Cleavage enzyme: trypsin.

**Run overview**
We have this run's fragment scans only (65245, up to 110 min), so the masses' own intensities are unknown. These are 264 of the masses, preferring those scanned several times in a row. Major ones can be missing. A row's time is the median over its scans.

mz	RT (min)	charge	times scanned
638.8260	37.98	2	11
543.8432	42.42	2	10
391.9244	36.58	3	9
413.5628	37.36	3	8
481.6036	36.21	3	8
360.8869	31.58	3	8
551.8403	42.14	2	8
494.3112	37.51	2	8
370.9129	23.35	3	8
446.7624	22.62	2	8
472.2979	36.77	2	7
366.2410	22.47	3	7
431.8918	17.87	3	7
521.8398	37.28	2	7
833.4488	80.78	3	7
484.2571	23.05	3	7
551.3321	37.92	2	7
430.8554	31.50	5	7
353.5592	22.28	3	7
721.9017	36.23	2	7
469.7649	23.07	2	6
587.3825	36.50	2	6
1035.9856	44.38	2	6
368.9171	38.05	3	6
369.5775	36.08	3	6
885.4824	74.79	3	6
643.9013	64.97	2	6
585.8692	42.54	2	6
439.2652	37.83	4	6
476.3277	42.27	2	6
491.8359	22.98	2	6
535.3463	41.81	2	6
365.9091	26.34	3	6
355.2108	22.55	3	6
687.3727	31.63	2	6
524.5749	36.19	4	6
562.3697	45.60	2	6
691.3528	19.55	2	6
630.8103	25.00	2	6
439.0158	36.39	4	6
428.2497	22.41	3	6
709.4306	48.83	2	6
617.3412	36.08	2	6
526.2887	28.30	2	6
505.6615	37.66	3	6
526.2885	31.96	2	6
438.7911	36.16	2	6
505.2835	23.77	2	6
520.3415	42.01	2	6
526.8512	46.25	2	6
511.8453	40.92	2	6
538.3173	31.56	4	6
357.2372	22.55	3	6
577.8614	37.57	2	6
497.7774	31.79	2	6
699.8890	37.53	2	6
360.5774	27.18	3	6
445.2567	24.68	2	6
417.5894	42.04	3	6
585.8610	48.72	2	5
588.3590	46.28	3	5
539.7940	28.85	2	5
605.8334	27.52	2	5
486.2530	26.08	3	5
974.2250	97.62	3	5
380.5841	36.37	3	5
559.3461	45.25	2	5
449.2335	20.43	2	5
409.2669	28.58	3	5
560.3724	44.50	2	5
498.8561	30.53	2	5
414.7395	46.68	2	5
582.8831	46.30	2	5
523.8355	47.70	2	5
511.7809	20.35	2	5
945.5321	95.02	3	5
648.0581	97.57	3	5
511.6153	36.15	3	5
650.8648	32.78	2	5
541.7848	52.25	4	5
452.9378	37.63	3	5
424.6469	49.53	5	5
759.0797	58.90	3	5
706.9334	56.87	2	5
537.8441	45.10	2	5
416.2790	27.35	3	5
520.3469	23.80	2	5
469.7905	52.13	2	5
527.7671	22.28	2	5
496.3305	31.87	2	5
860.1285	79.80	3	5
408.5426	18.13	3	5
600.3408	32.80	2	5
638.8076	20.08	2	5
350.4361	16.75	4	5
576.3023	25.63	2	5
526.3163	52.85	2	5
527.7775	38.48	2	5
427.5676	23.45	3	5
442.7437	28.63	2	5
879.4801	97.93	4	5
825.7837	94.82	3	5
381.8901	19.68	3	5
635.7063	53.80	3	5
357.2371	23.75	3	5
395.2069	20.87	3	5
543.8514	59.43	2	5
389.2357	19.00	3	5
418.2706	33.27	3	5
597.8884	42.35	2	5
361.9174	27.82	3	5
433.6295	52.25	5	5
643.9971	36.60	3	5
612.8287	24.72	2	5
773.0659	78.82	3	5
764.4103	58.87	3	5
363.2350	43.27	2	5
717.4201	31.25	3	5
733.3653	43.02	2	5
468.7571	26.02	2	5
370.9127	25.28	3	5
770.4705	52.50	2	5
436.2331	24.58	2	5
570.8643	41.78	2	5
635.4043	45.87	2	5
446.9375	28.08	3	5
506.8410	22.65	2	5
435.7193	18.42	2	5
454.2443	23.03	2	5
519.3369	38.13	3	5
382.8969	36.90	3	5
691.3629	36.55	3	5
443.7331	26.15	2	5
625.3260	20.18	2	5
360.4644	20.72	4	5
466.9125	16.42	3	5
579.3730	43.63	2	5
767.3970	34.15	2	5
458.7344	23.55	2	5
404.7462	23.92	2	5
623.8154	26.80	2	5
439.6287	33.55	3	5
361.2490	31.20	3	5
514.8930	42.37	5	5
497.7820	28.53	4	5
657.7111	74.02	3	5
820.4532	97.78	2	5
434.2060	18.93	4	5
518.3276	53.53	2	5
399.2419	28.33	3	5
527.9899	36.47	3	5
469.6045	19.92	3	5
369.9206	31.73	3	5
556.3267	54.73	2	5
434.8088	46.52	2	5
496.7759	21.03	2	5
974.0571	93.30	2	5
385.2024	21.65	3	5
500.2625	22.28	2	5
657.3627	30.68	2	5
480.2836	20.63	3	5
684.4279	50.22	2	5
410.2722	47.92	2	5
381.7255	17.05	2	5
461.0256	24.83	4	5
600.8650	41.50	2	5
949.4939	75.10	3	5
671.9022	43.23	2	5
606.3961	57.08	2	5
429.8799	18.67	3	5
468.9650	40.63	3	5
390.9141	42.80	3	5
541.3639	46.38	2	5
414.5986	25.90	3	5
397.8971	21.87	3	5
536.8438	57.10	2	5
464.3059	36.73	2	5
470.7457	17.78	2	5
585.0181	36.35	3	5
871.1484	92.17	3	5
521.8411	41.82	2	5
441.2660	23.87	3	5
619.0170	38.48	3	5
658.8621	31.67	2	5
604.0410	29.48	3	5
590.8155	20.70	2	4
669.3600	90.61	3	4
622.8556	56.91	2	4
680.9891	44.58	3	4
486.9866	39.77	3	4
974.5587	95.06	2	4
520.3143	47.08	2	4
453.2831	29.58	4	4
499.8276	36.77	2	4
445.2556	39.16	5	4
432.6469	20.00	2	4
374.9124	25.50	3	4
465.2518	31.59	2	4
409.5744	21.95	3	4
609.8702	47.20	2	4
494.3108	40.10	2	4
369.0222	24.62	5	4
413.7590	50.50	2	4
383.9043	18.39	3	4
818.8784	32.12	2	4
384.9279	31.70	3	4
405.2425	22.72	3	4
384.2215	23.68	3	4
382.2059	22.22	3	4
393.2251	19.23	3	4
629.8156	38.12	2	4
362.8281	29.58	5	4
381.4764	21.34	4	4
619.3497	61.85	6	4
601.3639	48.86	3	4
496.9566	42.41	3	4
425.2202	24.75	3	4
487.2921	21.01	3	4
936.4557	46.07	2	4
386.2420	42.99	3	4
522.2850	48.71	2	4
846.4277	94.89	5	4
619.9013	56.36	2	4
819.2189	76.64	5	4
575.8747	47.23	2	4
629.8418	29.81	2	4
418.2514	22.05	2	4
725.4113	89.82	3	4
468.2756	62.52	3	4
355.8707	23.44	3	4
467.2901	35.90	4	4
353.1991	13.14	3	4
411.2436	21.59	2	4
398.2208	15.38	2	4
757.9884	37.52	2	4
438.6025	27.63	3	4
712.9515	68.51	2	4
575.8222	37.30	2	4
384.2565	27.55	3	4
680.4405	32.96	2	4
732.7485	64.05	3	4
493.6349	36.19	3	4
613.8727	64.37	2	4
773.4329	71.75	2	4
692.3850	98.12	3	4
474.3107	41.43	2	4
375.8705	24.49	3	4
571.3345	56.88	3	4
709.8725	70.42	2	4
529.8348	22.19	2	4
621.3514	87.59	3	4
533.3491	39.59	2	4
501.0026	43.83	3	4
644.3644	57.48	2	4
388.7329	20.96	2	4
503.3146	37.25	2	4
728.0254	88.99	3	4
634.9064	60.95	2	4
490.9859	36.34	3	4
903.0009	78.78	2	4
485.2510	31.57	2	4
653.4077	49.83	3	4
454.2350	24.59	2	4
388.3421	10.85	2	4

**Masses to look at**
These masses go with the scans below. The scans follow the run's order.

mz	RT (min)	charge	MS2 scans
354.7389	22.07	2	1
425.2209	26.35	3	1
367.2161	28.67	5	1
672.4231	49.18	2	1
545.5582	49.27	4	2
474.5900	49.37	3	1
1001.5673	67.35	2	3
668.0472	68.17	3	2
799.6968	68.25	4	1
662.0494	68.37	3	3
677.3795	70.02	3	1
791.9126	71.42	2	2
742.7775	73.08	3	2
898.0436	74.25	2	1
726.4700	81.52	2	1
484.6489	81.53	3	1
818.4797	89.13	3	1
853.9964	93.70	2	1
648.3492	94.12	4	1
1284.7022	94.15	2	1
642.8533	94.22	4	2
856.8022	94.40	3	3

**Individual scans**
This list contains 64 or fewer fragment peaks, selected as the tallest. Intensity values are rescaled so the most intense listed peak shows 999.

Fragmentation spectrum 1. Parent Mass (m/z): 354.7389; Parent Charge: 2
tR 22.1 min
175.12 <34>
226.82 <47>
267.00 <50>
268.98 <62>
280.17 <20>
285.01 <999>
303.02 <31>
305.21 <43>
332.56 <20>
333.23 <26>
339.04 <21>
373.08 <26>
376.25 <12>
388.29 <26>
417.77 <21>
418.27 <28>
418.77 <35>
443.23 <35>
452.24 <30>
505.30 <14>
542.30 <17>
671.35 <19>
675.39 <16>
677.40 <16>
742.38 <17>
Best match: none found

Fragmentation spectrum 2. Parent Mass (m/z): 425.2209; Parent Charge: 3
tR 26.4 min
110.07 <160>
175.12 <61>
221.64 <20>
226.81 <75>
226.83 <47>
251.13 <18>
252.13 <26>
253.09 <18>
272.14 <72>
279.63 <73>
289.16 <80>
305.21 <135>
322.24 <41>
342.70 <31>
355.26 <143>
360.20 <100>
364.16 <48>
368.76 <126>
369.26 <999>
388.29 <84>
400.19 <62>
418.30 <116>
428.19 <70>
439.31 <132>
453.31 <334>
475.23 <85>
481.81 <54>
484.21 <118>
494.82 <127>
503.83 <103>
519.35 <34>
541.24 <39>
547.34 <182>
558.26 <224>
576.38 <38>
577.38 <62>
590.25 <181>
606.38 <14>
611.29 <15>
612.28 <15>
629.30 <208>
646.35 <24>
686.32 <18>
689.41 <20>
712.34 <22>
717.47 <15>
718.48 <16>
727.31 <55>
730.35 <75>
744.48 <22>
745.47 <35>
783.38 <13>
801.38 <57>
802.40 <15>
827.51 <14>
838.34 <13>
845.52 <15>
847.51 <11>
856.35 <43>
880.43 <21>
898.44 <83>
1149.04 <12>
Best match: [TMTpro]-LEHDDANR 99%
Fragment assignments: 175.12 y1 | 289.16 y2 | 360.20 y3 | 475.23 y4 | 590.25 y5 | 727.31 y6 | 364.16 y6++ | 856.35 y7 | 418.30 b1 | 547.34 b2 | 342.70 b3++ | 272.14 y2-NH3 | 838.34 y7-H2O | 519.35 a2 | 110.07 Imm-H | 305.21 cleaved tag

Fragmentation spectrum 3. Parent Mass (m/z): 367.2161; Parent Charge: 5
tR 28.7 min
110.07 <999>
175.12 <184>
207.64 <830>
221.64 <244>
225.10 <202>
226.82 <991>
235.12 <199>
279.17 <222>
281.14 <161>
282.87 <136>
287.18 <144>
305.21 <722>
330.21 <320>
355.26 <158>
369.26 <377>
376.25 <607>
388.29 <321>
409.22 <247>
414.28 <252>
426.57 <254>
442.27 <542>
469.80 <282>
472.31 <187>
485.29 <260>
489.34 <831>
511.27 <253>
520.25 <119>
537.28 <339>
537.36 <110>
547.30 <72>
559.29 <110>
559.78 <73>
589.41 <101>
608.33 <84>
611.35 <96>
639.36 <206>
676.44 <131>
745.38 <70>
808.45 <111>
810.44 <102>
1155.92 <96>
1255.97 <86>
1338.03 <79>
Best match: [TMTpro]-HIGGGHK[TMTpro]QAYR 99%
Fragment assignments: 175.12 y1 | 409.22 y3 | 537.28 y4 | 485.29 y5++ | 639.36 y9++ | 426.57 y9+++ | 442.27 b1 | 221.64 b1++ | 520.25 y4-NH3 | 414.28 a1 | 110.07 Imm-H | 305.21 cleaved tag

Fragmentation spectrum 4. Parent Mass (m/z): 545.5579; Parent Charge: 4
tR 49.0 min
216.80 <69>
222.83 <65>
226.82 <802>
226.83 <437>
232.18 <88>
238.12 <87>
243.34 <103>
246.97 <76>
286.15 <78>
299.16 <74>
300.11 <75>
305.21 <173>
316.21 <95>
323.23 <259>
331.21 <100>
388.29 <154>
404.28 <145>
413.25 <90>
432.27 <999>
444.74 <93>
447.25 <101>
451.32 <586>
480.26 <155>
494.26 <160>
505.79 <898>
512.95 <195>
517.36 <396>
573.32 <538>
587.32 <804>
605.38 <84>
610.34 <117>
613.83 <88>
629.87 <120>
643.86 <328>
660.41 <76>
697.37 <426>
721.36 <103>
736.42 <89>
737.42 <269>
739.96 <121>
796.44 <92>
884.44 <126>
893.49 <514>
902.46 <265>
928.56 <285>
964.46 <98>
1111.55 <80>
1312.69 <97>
Best match: unidentified

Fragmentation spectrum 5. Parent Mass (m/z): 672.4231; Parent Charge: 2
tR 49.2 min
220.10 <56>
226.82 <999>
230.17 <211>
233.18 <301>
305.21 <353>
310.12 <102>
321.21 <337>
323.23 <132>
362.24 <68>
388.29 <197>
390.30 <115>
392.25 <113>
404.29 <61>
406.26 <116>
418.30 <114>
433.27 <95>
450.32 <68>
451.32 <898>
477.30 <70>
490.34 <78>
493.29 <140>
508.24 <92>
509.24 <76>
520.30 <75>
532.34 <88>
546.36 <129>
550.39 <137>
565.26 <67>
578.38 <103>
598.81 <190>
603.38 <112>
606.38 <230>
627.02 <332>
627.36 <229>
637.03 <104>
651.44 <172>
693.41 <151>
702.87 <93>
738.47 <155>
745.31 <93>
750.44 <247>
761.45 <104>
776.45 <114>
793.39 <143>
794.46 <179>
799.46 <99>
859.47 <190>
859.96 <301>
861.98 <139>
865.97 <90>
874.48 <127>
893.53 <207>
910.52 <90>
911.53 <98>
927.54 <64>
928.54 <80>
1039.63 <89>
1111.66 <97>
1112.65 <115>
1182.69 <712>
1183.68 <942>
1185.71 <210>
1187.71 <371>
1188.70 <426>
Best match: [TMTpro]-STLSTVK[TMTpro] 99%
Fragment assignments: 451.32 y1 | 550.39 y2 | 651.44 y3 | 738.47 y4 | 392.25 b1 | 493.29 b2 | 606.38 b3 | 693.41 b4 | 794.46 b5 | 893.53 b6 | 776.45 b5-H2O | 578.38 a3 | 305.21 cleaved tag

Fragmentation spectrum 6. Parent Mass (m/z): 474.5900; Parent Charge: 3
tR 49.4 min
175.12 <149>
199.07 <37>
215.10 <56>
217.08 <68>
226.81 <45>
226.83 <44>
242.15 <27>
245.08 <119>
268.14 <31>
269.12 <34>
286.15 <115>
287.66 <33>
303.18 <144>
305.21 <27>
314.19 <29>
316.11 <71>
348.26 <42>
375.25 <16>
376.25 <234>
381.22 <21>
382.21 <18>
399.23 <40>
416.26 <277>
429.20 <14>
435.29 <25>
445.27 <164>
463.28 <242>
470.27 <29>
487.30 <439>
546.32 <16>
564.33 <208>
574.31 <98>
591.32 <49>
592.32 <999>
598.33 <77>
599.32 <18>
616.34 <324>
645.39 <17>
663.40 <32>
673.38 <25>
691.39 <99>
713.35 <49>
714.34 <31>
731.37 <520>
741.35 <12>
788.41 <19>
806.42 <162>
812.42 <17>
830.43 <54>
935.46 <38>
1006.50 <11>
Best match: [TMTpro]-ASEVDEALQR 99%
Fragment assignments: 175.12 y1 | 303.18 y2 | 416.26 y3 | 487.30 y4 | 616.34 y5 | 731.37 y6 | 830.43 y7 | 376.25 b1 | 463.28 b2 | 592.32 b3 | 691.39 b4 | 806.42 b5 | 935.46 b6 | 1006.50 b7 | 286.15 y2-NH3 | 399.23 y3-NH3 | 470.27 y4-NH3 | 598.33 y5-H2O | 599.32 y5-NH3 | 713.35 y6-H2O | 714.34 y6-NH3 | 812.42 y7-H2O | 445.27 b2-H2O | 574.31 b3-H2O | 673.38 b4-H2O | 788.41 b5-H2O | 348.26 a1 | 435.29 a2 | 564.33 a3 | 663.40 a4 | 199.07 internal SE-H2O | 215.10 internal VD | 217.08 internal SE | 242.15 internal LQ | 245.08 internal DE | 316.11 internal DEA | 429.20 internal DEAL | 305.21 cleaved tag

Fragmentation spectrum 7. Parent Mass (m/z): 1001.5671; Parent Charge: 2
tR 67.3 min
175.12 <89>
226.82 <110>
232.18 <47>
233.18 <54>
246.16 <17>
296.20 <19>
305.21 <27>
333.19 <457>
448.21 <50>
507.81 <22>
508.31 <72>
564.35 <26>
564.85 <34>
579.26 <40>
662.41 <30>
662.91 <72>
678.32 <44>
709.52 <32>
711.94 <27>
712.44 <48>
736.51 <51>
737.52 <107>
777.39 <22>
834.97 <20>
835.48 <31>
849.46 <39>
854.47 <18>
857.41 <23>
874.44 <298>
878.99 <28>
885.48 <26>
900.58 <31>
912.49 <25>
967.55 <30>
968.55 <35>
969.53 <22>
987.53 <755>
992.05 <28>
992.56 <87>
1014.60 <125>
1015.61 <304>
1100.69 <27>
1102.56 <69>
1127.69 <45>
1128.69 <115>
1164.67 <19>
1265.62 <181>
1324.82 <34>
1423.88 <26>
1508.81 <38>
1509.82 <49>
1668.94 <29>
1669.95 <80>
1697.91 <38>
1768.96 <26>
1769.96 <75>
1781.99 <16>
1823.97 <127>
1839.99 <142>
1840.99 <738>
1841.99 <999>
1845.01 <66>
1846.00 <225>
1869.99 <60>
Best match: [TMTpro]-K[TMTpro]YDIPVVMDSAR 99%
Fragment assignments: 175.12 y1 | 246.16 y2 | 333.19 y3 | 448.21 y4 | 579.26 y5 | 678.32 y6 | 777.39 y7 | 874.44 y8 | 987.53 y9 | 1102.56 y10 | 1265.62 y11 | 737.52 b1 | 900.58 b2 | 1015.61 b3 | 1128.69 b4 | 1324.82 b6 | 662.91 b6++ | 1423.88 b7 | 712.44 b7++ | 1669.95 b9 | 835.48 b9++ | 878.99 b10++ | 857.41 y8-NH3 | 969.53 y9-H2O | 709.52 a1 | 1100.69 a4 | 992.56 prec-H2O++ | 296.20 internal PVV | 305.21 cleaved tag

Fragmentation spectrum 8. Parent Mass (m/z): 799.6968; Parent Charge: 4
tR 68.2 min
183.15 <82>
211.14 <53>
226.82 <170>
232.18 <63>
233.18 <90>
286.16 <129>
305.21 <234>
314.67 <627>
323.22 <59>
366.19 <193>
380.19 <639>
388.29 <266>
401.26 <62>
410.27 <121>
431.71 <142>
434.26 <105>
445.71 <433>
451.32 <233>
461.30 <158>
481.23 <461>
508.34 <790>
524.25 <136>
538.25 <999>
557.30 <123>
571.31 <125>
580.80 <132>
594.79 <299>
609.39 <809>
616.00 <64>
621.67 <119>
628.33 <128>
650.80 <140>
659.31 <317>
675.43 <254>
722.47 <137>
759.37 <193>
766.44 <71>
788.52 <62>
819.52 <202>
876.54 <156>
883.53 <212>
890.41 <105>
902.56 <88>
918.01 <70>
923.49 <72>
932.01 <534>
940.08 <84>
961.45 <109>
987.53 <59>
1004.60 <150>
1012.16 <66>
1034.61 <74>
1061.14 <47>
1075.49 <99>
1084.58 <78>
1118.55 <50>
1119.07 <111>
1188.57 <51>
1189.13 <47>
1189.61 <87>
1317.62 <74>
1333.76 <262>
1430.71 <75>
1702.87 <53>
Best match: [TMTpro]-EHGMMANIEIK[TMTpro]PTTGTGPLTGK[TMTpro] 99%
Fragment assignments: 451.32 y1 | 508.34 y2 | 609.39 y3 | 722.47 y4 | 819.52 y5 | 410.27 y5++ | 876.54 y6 | 1034.61 y8 | 1333.76 y11 | 883.53 y12++ | 940.08 y13++ | 1004.60 y14++ | 1061.14 y15++ | 434.26 b1 | 571.31 b2 | 286.16 b2++ | 628.33 b3 | 314.67 b3++ | 759.37 b4 | 380.19 b4++ | 890.41 b5 | 445.71 b5++ | 961.45 b6 | 481.23 b6++ | 1075.49 b7 | 538.25 b7++ | 1188.57 b8 | 594.79 b8++ | 1317.62 b9 | 659.31 b9++ | 1430.71 b10 | 932.01 b11++ | 621.67 b11+++ | 1189.13 b17++ | 401.26 y5-H2O++ | 650.80 b9-NH3++ | 923.49 b11-NH3++ | 183.15 internal PL-CO | 211.14 internal PL | 675.43 internal EIK[TMTpro] | 788.52 internal IEIK[TMTpro] | 305.21 cleaved tag

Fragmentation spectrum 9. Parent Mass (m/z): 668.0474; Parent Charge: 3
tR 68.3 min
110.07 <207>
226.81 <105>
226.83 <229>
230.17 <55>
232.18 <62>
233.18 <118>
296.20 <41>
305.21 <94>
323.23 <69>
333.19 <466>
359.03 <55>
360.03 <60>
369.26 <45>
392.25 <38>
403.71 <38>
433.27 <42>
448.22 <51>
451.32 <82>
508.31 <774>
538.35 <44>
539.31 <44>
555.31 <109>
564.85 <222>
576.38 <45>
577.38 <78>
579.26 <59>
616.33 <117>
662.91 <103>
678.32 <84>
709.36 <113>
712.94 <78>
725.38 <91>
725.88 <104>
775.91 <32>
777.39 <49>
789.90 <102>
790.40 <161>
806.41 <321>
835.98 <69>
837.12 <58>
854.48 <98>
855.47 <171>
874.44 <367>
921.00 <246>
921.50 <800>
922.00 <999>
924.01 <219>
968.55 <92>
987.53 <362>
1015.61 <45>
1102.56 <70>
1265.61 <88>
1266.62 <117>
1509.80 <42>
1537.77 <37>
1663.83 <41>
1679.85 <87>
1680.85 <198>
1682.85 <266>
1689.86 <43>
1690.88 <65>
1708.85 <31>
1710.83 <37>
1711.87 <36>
Same neutral mass as scan 7, in a different charge state. The peaks in common include that scan's y4, y5, y6, y7, y8, y9, y10 and y11.
Best match: [TMTpro]-K[TMTpro]YDIPVVMDSAR 99%
Fragment assignments: 333.19 y3 | 448.22 y4 | 579.26 y5 | 678.32 y6 | 777.39 y7 | 874.44 y8 | 987.53 y9 | 1102.56 y10 | 1265.61 y11 | 369.26 b1++ | 1015.61 b3 | 508.31 b3++ | 564.85 b4++ | 662.91 b6++ | 296.20 internal PVV | 305.21 cleaved tag | 1266.62 y11 isotope

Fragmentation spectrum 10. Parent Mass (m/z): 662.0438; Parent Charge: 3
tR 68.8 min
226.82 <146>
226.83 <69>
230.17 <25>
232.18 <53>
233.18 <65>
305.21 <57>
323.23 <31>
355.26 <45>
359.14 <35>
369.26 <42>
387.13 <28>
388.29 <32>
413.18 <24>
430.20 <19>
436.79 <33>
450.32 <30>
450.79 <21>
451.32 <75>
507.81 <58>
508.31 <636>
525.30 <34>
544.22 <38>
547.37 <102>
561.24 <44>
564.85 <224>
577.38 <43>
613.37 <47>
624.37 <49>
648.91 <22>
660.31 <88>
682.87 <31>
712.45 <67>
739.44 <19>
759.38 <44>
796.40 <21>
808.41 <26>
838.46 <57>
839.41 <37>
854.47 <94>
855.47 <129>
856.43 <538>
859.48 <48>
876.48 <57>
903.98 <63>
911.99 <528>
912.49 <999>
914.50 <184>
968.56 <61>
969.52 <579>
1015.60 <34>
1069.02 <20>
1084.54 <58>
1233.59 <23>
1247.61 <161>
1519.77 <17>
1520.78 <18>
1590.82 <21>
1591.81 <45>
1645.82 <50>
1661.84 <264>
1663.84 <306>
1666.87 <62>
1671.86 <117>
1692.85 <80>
Best match: [TMTpro]-K[TMTpro]YDIPVVMD[Dehydrated]SAR 50% / [TMTpro]-K[TMTpro]YDIPVVMDS[Dehydrated]AR 35%
Fragment assignments for the leading candidate: 430.20 y4 | 561.24 y5 | 660.31 y6 | 759.38 y7 | 856.43 y8 | 969.52 y9 | 1084.54 y10 | 1247.61 y11 | 369.26 b1++ | 450.79 b2++ | 1015.60 b3 | 508.31 b3++ | 564.85 b4++ | 613.37 b5++ | 712.45 b7++ | 413.18 y4-NH3 | 544.22 y5-NH3 | 839.41 y8-NH3 | 387.13 internal MD[Dehydrated]SA | 305.21 cleaved tag

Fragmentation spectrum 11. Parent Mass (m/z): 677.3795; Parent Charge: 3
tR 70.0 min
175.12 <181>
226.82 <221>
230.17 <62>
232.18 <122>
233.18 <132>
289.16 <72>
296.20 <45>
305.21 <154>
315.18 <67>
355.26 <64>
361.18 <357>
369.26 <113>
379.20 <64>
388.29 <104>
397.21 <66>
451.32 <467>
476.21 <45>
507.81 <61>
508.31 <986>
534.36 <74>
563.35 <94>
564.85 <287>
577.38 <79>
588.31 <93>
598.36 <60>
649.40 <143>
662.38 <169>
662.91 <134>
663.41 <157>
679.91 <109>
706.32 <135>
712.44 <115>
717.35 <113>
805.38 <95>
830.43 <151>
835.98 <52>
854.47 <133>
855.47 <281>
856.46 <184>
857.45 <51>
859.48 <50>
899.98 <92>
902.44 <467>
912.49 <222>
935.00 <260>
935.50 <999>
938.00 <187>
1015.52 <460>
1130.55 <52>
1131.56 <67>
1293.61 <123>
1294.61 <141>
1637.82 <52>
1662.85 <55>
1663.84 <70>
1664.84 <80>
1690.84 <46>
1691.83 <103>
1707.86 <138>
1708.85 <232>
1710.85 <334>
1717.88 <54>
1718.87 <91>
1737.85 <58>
Against scan 9, the neutral mass is about 28.00 Da heavier. The peaks in common include that scan's b1++, b3++, b4++ and b6++. Moved by the same mass: that scan's y3 to 361.18, y4 to 476.21, y6 to 706.32, y7 to 805.38, y8 to 902.44.
Best match: [TMTpro]-K[TMTpro]YDIPVVMDS[Formyl]AR 90%
Fragment assignments: 175.12 y1 | 361.18 y3 | 476.21 y4 | 706.32 y6 | 805.38 y7 | 902.44 y8 | 1015.52 y9 | 1130.55 y10 | 1293.61 y11 | 369.26 b1++ | 508.31 b3++ | 564.85 b4++ | 662.91 b6++ | 712.44 b7++ | 296.20 internal PVV | 305.21 cleaved tag | 663.41 b6++ isotope | 1131.56 y10 isotope | 1294.61 y11 isotope

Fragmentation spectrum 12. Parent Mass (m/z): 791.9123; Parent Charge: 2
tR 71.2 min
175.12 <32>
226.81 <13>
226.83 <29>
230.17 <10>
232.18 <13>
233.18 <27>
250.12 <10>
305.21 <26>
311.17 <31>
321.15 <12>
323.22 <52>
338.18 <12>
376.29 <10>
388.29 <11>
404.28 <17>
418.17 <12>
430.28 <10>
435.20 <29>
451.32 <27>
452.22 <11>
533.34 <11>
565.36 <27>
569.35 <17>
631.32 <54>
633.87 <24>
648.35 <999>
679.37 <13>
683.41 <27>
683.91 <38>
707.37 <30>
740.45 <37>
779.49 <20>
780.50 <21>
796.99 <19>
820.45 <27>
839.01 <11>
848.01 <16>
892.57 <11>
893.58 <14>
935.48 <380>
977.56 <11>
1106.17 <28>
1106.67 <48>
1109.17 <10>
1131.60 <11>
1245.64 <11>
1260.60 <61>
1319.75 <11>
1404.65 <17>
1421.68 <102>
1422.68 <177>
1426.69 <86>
Best match: [TMTpro]-Q[Ammonia-loss]SGFLDPVNYR 70%
Fragment assignments: 175.12 y1 | 338.18 y2 | 452.22 y3 | 648.35 y5 | 707.37 b4 | 820.45 b5 | 935.48 b6 | 1131.60 b8 | 1245.64 b9 | 321.15 y2-NH3 | 435.20 y3-NH3 | 631.32 y5-NH3 | 679.37 a4 | 311.17 internal PVN | 305.21 cleaved tag

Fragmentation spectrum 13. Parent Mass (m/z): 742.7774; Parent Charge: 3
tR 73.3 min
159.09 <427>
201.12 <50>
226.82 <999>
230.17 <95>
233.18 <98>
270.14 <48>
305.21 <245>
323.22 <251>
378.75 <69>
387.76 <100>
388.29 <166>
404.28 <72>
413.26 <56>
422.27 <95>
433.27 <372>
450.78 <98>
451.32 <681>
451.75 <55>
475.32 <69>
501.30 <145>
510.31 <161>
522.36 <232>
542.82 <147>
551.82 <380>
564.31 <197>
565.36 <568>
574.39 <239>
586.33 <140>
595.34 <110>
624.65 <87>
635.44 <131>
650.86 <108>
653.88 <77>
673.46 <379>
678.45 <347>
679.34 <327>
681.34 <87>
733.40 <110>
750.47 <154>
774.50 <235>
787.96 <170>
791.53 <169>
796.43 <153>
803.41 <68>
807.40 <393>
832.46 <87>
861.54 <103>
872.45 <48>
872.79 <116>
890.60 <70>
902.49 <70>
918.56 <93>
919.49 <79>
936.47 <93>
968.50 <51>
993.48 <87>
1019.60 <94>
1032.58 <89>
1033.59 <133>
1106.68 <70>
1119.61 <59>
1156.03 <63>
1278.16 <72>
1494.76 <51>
Best match: [TMTpro]-AVVVTSGTTSEVLLNK[TMTpro] 98%
Fragment assignments: 451.32 y1 | 565.36 y2 | 678.45 y3 | 791.53 y4 | 890.60 y5 | 1106.68 y7 | 475.32 b2 | 574.39 b3 | 673.46 b4 | 774.50 b5 | 861.54 b6 | 918.56 b7 | 1019.60 b8 | 387.76 y4-NH3++ | 305.21 cleaved tag

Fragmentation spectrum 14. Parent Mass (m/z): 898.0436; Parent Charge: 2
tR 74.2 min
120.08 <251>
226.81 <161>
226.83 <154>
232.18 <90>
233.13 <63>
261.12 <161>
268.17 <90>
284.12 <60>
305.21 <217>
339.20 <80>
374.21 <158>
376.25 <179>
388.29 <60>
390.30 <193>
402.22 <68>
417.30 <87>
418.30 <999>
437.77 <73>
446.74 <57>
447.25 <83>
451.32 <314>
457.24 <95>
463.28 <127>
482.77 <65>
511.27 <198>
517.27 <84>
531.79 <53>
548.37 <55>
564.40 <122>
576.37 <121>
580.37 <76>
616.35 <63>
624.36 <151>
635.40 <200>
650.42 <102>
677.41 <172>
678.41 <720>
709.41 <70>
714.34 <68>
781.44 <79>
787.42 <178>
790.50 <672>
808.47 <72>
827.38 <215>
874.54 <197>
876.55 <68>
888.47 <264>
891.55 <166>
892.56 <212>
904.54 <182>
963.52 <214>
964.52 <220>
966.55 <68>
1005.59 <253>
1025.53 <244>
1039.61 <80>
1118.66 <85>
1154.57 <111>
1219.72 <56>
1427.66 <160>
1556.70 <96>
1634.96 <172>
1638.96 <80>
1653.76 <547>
Best match: [TMTpro]-ASLTNLTPELK[TMTpro] 99%
Fragment assignments: 451.32 y1 | 564.40 y2 | 790.50 y4 | 891.55 y5 | 1118.66 y7 | 1219.72 y8 | 376.25 b1 | 463.28 b2 | 576.37 b3 | 677.41 b4 | 904.54 b6 | 1005.59 b7 | 548.37 a3 | 876.55 a6 | 305.21 cleaved tag

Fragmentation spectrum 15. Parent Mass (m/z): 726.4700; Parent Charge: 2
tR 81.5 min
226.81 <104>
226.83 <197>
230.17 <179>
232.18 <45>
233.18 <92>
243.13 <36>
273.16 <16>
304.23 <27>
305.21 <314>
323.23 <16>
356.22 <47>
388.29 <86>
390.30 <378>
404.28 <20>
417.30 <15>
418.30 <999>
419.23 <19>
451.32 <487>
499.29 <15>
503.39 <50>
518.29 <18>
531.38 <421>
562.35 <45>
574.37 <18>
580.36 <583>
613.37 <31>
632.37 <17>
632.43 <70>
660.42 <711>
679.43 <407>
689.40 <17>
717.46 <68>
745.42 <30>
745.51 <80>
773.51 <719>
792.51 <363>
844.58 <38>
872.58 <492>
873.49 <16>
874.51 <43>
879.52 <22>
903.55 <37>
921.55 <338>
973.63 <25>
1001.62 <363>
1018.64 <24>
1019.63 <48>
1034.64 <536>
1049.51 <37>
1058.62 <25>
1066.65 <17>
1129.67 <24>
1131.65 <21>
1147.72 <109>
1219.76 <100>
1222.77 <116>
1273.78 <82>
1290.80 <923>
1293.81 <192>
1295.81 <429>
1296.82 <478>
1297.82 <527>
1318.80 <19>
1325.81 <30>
Best match: [TMTpro]-IIELVEK[TMTpro] 98%
Fragment assignments: 451.32 y1 | 580.36 y2 | 679.43 y3 | 792.51 y4 | 921.55 y5 | 1034.64 y6 | 418.30 b1 | 531.38 b2 | 660.42 b3 | 773.51 b4 | 872.58 b5 | 1001.62 b6 | 562.35 y2-H2O | 903.55 y5-H2O | 390.30 a1 | 503.39 a2 | 632.43 a3 | 745.51 a4 | 844.58 a5 | 973.63 a6 | 717.46 prec-H2O++ | 243.13 internal IE | 356.22 internal IEL | 305.21 cleaved tag

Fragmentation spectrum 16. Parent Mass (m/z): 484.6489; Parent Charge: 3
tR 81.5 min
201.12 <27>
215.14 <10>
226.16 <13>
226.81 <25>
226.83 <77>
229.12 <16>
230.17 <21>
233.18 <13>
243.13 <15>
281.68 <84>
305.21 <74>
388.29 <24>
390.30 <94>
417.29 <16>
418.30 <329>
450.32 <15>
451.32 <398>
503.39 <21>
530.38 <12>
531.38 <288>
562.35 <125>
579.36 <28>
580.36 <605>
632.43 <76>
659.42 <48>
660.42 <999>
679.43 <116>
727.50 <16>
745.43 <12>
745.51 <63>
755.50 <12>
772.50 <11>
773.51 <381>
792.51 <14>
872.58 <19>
The same neutral mass as scan 15, in a different charge state and at about the same time. The peaks in common include scan 15's b2, b3, b4, b5, y1, y2, y3 and y4.
Best match: [TMTpro]-IIELVEK[TMTpro] 98%
Fragment assignments: 451.32 y1 | 226.16 y1++ | 580.36 y2 | 679.43 y3 | 792.51 y4 | 418.30 b1 | 531.38 b2 | 660.42 b3 | 773.51 b4 | 872.58 b5 | 562.35 y2-H2O | 281.68 y2-H2O++ | 755.50 b4-H2O | 390.30 a1 | 503.39 a2 | 632.43 a3 | 745.51 a4 | 201.12 internal VE-CO | 215.14 internal IE-CO | 229.12 internal VE | 243.13 internal IE | 305.21 cleaved tag

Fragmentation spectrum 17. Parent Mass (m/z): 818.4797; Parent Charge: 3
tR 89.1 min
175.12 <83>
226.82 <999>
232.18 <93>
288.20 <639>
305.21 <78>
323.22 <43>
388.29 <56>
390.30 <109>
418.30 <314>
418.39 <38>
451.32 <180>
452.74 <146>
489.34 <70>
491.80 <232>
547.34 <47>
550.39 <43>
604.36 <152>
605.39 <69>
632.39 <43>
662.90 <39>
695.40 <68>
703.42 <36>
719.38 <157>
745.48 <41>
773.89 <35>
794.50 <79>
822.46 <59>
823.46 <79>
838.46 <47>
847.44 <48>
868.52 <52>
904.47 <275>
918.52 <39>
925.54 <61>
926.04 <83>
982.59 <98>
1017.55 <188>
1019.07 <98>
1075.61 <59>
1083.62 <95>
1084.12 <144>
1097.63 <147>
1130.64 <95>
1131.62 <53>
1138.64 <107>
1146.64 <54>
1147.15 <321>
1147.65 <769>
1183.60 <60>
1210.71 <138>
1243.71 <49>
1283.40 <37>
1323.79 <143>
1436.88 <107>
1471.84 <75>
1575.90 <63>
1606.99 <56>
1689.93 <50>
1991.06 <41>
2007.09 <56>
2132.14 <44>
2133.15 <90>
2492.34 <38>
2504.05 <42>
Best match: [TMTpro]-IADDQGLLLLDFK[TMTpro]DLR 99%
Fragment assignments: 175.12 y1 | 288.20 y2 | 982.59 y5 | 491.80 y5++ | 1097.63 y6 | 1210.71 y7 | 1323.79 y8 | 1436.88 y9 | 1606.99 y11 | 925.54 y13++ | 418.30 b1 | 489.34 b2 | 604.36 b3 | 719.38 b4 | 847.44 b5 | 904.47 b6 | 1017.55 b7 | 1130.64 b8 | 1243.71 b9 | 1471.84 b11 | 1083.62 b14++ | 390.30 a1 | 695.40 internal DFK[TMTpro] | 305.21 cleaved tag | 926.04 y13++ isotope | 1084.12 b14++ isotope

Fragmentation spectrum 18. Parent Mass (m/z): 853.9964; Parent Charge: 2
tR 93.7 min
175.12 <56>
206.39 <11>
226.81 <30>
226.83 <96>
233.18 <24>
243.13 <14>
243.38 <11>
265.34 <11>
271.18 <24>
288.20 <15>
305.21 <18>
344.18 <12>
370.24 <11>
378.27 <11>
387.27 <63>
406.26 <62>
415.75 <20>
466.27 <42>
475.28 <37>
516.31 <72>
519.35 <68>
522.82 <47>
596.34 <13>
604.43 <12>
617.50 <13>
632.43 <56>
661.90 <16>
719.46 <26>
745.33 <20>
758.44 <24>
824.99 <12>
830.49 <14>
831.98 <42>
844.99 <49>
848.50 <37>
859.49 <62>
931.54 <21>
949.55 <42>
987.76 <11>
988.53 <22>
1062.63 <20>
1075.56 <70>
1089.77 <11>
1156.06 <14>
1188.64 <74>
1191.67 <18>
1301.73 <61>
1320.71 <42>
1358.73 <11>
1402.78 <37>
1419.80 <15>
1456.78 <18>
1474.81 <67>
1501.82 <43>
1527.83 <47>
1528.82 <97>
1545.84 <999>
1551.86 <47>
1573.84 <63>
Best match: [TMTpro]-TLLSETLEEVLR 99%
Fragment assignments: 175.12 y1 | 288.20 y2 | 387.27 y3 | 516.31 y4 | 758.44 y6 | 859.49 y7 | 988.53 y8 | 1075.56 y9 | 1188.64 y10 | 1301.73 y11 | 406.26 b1 | 519.35 b2 | 632.43 b3 | 719.46 b4 | 848.50 b5 | 949.55 b6 | 1062.63 b7 | 1191.67 b8 | 1320.71 b9 | 1419.80 b10 | 271.18 y2-NH3 | 370.24 y3-NH3 | 830.49 b5-H2O | 931.54 b6-H2O | 378.27 a1 | 604.43 a3 | 844.99 prec-H2O++ | 344.18 internal ETL | 305.21 cleaved tag

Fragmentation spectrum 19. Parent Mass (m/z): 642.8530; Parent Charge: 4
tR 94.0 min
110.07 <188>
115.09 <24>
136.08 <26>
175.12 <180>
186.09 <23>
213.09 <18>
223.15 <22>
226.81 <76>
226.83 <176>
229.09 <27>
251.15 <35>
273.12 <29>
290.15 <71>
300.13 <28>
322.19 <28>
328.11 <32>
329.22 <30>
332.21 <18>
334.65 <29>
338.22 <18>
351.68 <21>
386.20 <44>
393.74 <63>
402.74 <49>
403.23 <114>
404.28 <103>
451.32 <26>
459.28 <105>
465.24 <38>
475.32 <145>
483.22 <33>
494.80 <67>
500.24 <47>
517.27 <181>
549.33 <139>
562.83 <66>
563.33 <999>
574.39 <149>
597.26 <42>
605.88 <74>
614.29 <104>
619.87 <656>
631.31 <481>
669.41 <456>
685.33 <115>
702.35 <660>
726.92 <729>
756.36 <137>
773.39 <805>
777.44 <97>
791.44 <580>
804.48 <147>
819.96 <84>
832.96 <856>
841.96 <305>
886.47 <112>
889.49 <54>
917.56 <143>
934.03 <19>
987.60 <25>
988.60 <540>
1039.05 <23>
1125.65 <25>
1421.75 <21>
Best match: [TMTpro]-VAVTELAHIVDETLAANNLDR 99%
Fragment assignments: 175.12 y1 | 290.15 y2 | 403.23 y3 | 517.27 y4 | 631.31 y5 | 702.35 y6 | 351.68 y6++ | 773.39 y7 | 886.47 y8 | 404.28 b1 | 475.32 b2 | 574.39 b3 | 804.48 b5 | 917.56 b6 | 988.60 b7 | 1125.65 b8 | 563.33 b8++ | 619.87 b9++ | 669.41 b10++ | 726.92 b11++ | 791.44 b12++ | 841.96 b13++ | 934.03 b15++ | 273.12 y2-NH3 | 386.20 y3-NH3 | 500.24 y4-NH3 | 614.29 y5-NH3 | 685.33 y6-NH3 | 756.36 y7-NH3 | 832.96 b13-H2O++ | 186.09 internal AN | 223.15 internal HI-CO | 229.09 internal NN | 251.15 internal HI | 300.13 internal ANN | 322.19 internal LAH | 465.24 internal HIVD | 110.07 Imm-H

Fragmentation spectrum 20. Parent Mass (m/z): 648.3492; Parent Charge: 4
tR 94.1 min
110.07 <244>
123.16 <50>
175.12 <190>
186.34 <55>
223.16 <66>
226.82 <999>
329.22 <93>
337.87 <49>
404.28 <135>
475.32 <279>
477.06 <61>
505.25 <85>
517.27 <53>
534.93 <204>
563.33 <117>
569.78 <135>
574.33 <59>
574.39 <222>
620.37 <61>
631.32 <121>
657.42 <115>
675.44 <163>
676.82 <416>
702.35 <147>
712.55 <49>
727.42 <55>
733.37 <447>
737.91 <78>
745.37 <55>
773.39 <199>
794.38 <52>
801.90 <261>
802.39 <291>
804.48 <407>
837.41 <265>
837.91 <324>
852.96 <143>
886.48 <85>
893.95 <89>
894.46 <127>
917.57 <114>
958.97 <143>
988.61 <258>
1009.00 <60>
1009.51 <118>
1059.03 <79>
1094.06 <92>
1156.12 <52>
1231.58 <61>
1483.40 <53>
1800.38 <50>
Best match: unidentified

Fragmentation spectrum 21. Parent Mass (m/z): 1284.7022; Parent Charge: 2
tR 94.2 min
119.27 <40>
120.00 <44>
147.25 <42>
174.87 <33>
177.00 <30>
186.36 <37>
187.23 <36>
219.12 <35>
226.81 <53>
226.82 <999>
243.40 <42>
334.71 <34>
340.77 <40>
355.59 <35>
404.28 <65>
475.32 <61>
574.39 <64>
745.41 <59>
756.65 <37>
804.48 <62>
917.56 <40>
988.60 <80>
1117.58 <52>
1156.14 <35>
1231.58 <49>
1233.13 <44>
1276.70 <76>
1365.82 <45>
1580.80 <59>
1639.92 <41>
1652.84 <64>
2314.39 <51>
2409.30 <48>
Same neutral mass as scan 19, at another charge and at about the same time. Shared peaks include that scan's b1, b2, b3, b5, b6 and b7.
Best match: [TMTpro]-VAVTELAHIVDETLAANNLDR 90%
Fragment assignments: 1231.58 y11 | 1580.80 y14 | 404.28 b1 | 475.32 b2 | 574.39 b3 | 804.48 b5 | 917.56 b6 | 988.60 b7

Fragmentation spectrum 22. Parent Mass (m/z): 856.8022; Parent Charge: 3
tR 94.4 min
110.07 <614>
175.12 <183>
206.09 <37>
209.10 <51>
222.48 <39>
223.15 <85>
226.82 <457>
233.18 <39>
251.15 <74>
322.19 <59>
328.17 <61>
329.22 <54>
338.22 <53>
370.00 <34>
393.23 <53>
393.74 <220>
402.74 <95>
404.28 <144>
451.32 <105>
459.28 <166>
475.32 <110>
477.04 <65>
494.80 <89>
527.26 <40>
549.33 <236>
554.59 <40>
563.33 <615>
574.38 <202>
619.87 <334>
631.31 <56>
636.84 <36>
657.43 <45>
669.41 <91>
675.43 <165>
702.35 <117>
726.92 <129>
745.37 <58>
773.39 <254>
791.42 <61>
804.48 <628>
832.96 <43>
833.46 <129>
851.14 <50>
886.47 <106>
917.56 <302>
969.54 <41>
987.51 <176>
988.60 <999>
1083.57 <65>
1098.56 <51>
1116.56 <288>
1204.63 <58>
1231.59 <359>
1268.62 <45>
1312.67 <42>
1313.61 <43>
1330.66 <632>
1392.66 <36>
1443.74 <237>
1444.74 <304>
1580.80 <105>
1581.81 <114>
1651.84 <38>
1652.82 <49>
The same neutral mass as scan 19, at another charge and at about the same time. Recurring here: scan 19's b9++, b10++, b11++, y1, y5, y6, y7 and y8.
Best match: [TMTpro]-VAVTELAHIVDETLAANNLDR 99%
Fragment assignments: 175.12 y1 | 631.31 y5 | 702.35 y6 | 773.39 y7 | 886.47 y8 | 987.51 y9 | 1116.56 y10 | 1231.59 y11 | 1330.66 y12 | 1443.74 y13 | 1580.80 y14 | 1651.84 y15 | 404.28 b1 | 475.32 b2 | 574.38 b3 | 675.43 b4 | 804.48 b5 | 917.56 b6 | 988.60 b7 | 563.33 b8++ | 619.87 b9++ | 669.41 b10++ | 726.92 b11++ | 969.54 b16++ | 1098.56 y10-H2O | 657.43 b4-H2O | 832.96 b13-H2O++ | 209.10 internal AH | 223.15 internal HI-CO | 251.15 internal HI | 322.19 internal LAH | 110.07 Imm-H | 1444.74 y13 isotope | 1581.81 y14 isotope

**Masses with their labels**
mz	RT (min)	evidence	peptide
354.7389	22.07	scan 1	unknown
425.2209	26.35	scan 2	[TMTpro]-LEHDDANR
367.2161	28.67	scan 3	[TMTpro]-HIGGGHK[TMTpro]QAYR
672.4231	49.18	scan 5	[TMTpro]-STLSTVK[TMTpro]
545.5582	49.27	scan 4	unknown
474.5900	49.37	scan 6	[TMTpro]-ASEVDEALQR
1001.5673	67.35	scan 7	[TMTpro]-K[TMTpro]YDIPVVMDSAR
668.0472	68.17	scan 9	[TMTpro]-K[TMTpro]YDIPVVMDSAR
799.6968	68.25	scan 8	[TMTpro]-EHGMMANIEIK[TMTpro]PTTGTGPLTGK[TMTpro]
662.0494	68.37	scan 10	[TMTpro]-K[TMTpro]YDIPVVMD[Dehydrated]SAR (site uncertain)
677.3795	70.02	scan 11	[TMTpro]-K[TMTpro]YDIPVVMDS[Formyl]AR
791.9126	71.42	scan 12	[TMTpro]-Q[Ammonia-loss]SGFLDPVNYR (uncertain)
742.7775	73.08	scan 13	[TMTpro]-AVVVTSGTTSEVLLNK[TMTpro]
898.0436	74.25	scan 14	[TMTpro]-ASLTNLTPELK[TMTpro]
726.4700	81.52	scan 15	[TMTpro]-IIELVEK[TMTpro]
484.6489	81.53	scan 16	[TMTpro]-IIELVEK[TMTpro]
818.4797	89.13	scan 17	[TMTpro]-IADDQGLLLLDFK[TMTpro]DLR
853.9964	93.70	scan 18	[TMTpro]-TLLSETLEEVLR
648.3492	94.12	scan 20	unknown
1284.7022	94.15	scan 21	[TMTpro]-VAVTELAHIVDETLAANNLDR
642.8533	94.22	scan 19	[TMTpro]-VAVTELAHIVDETLAANNLDR
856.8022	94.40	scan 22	[TMTpro]-VAVTELAHIVDETLAANNLDR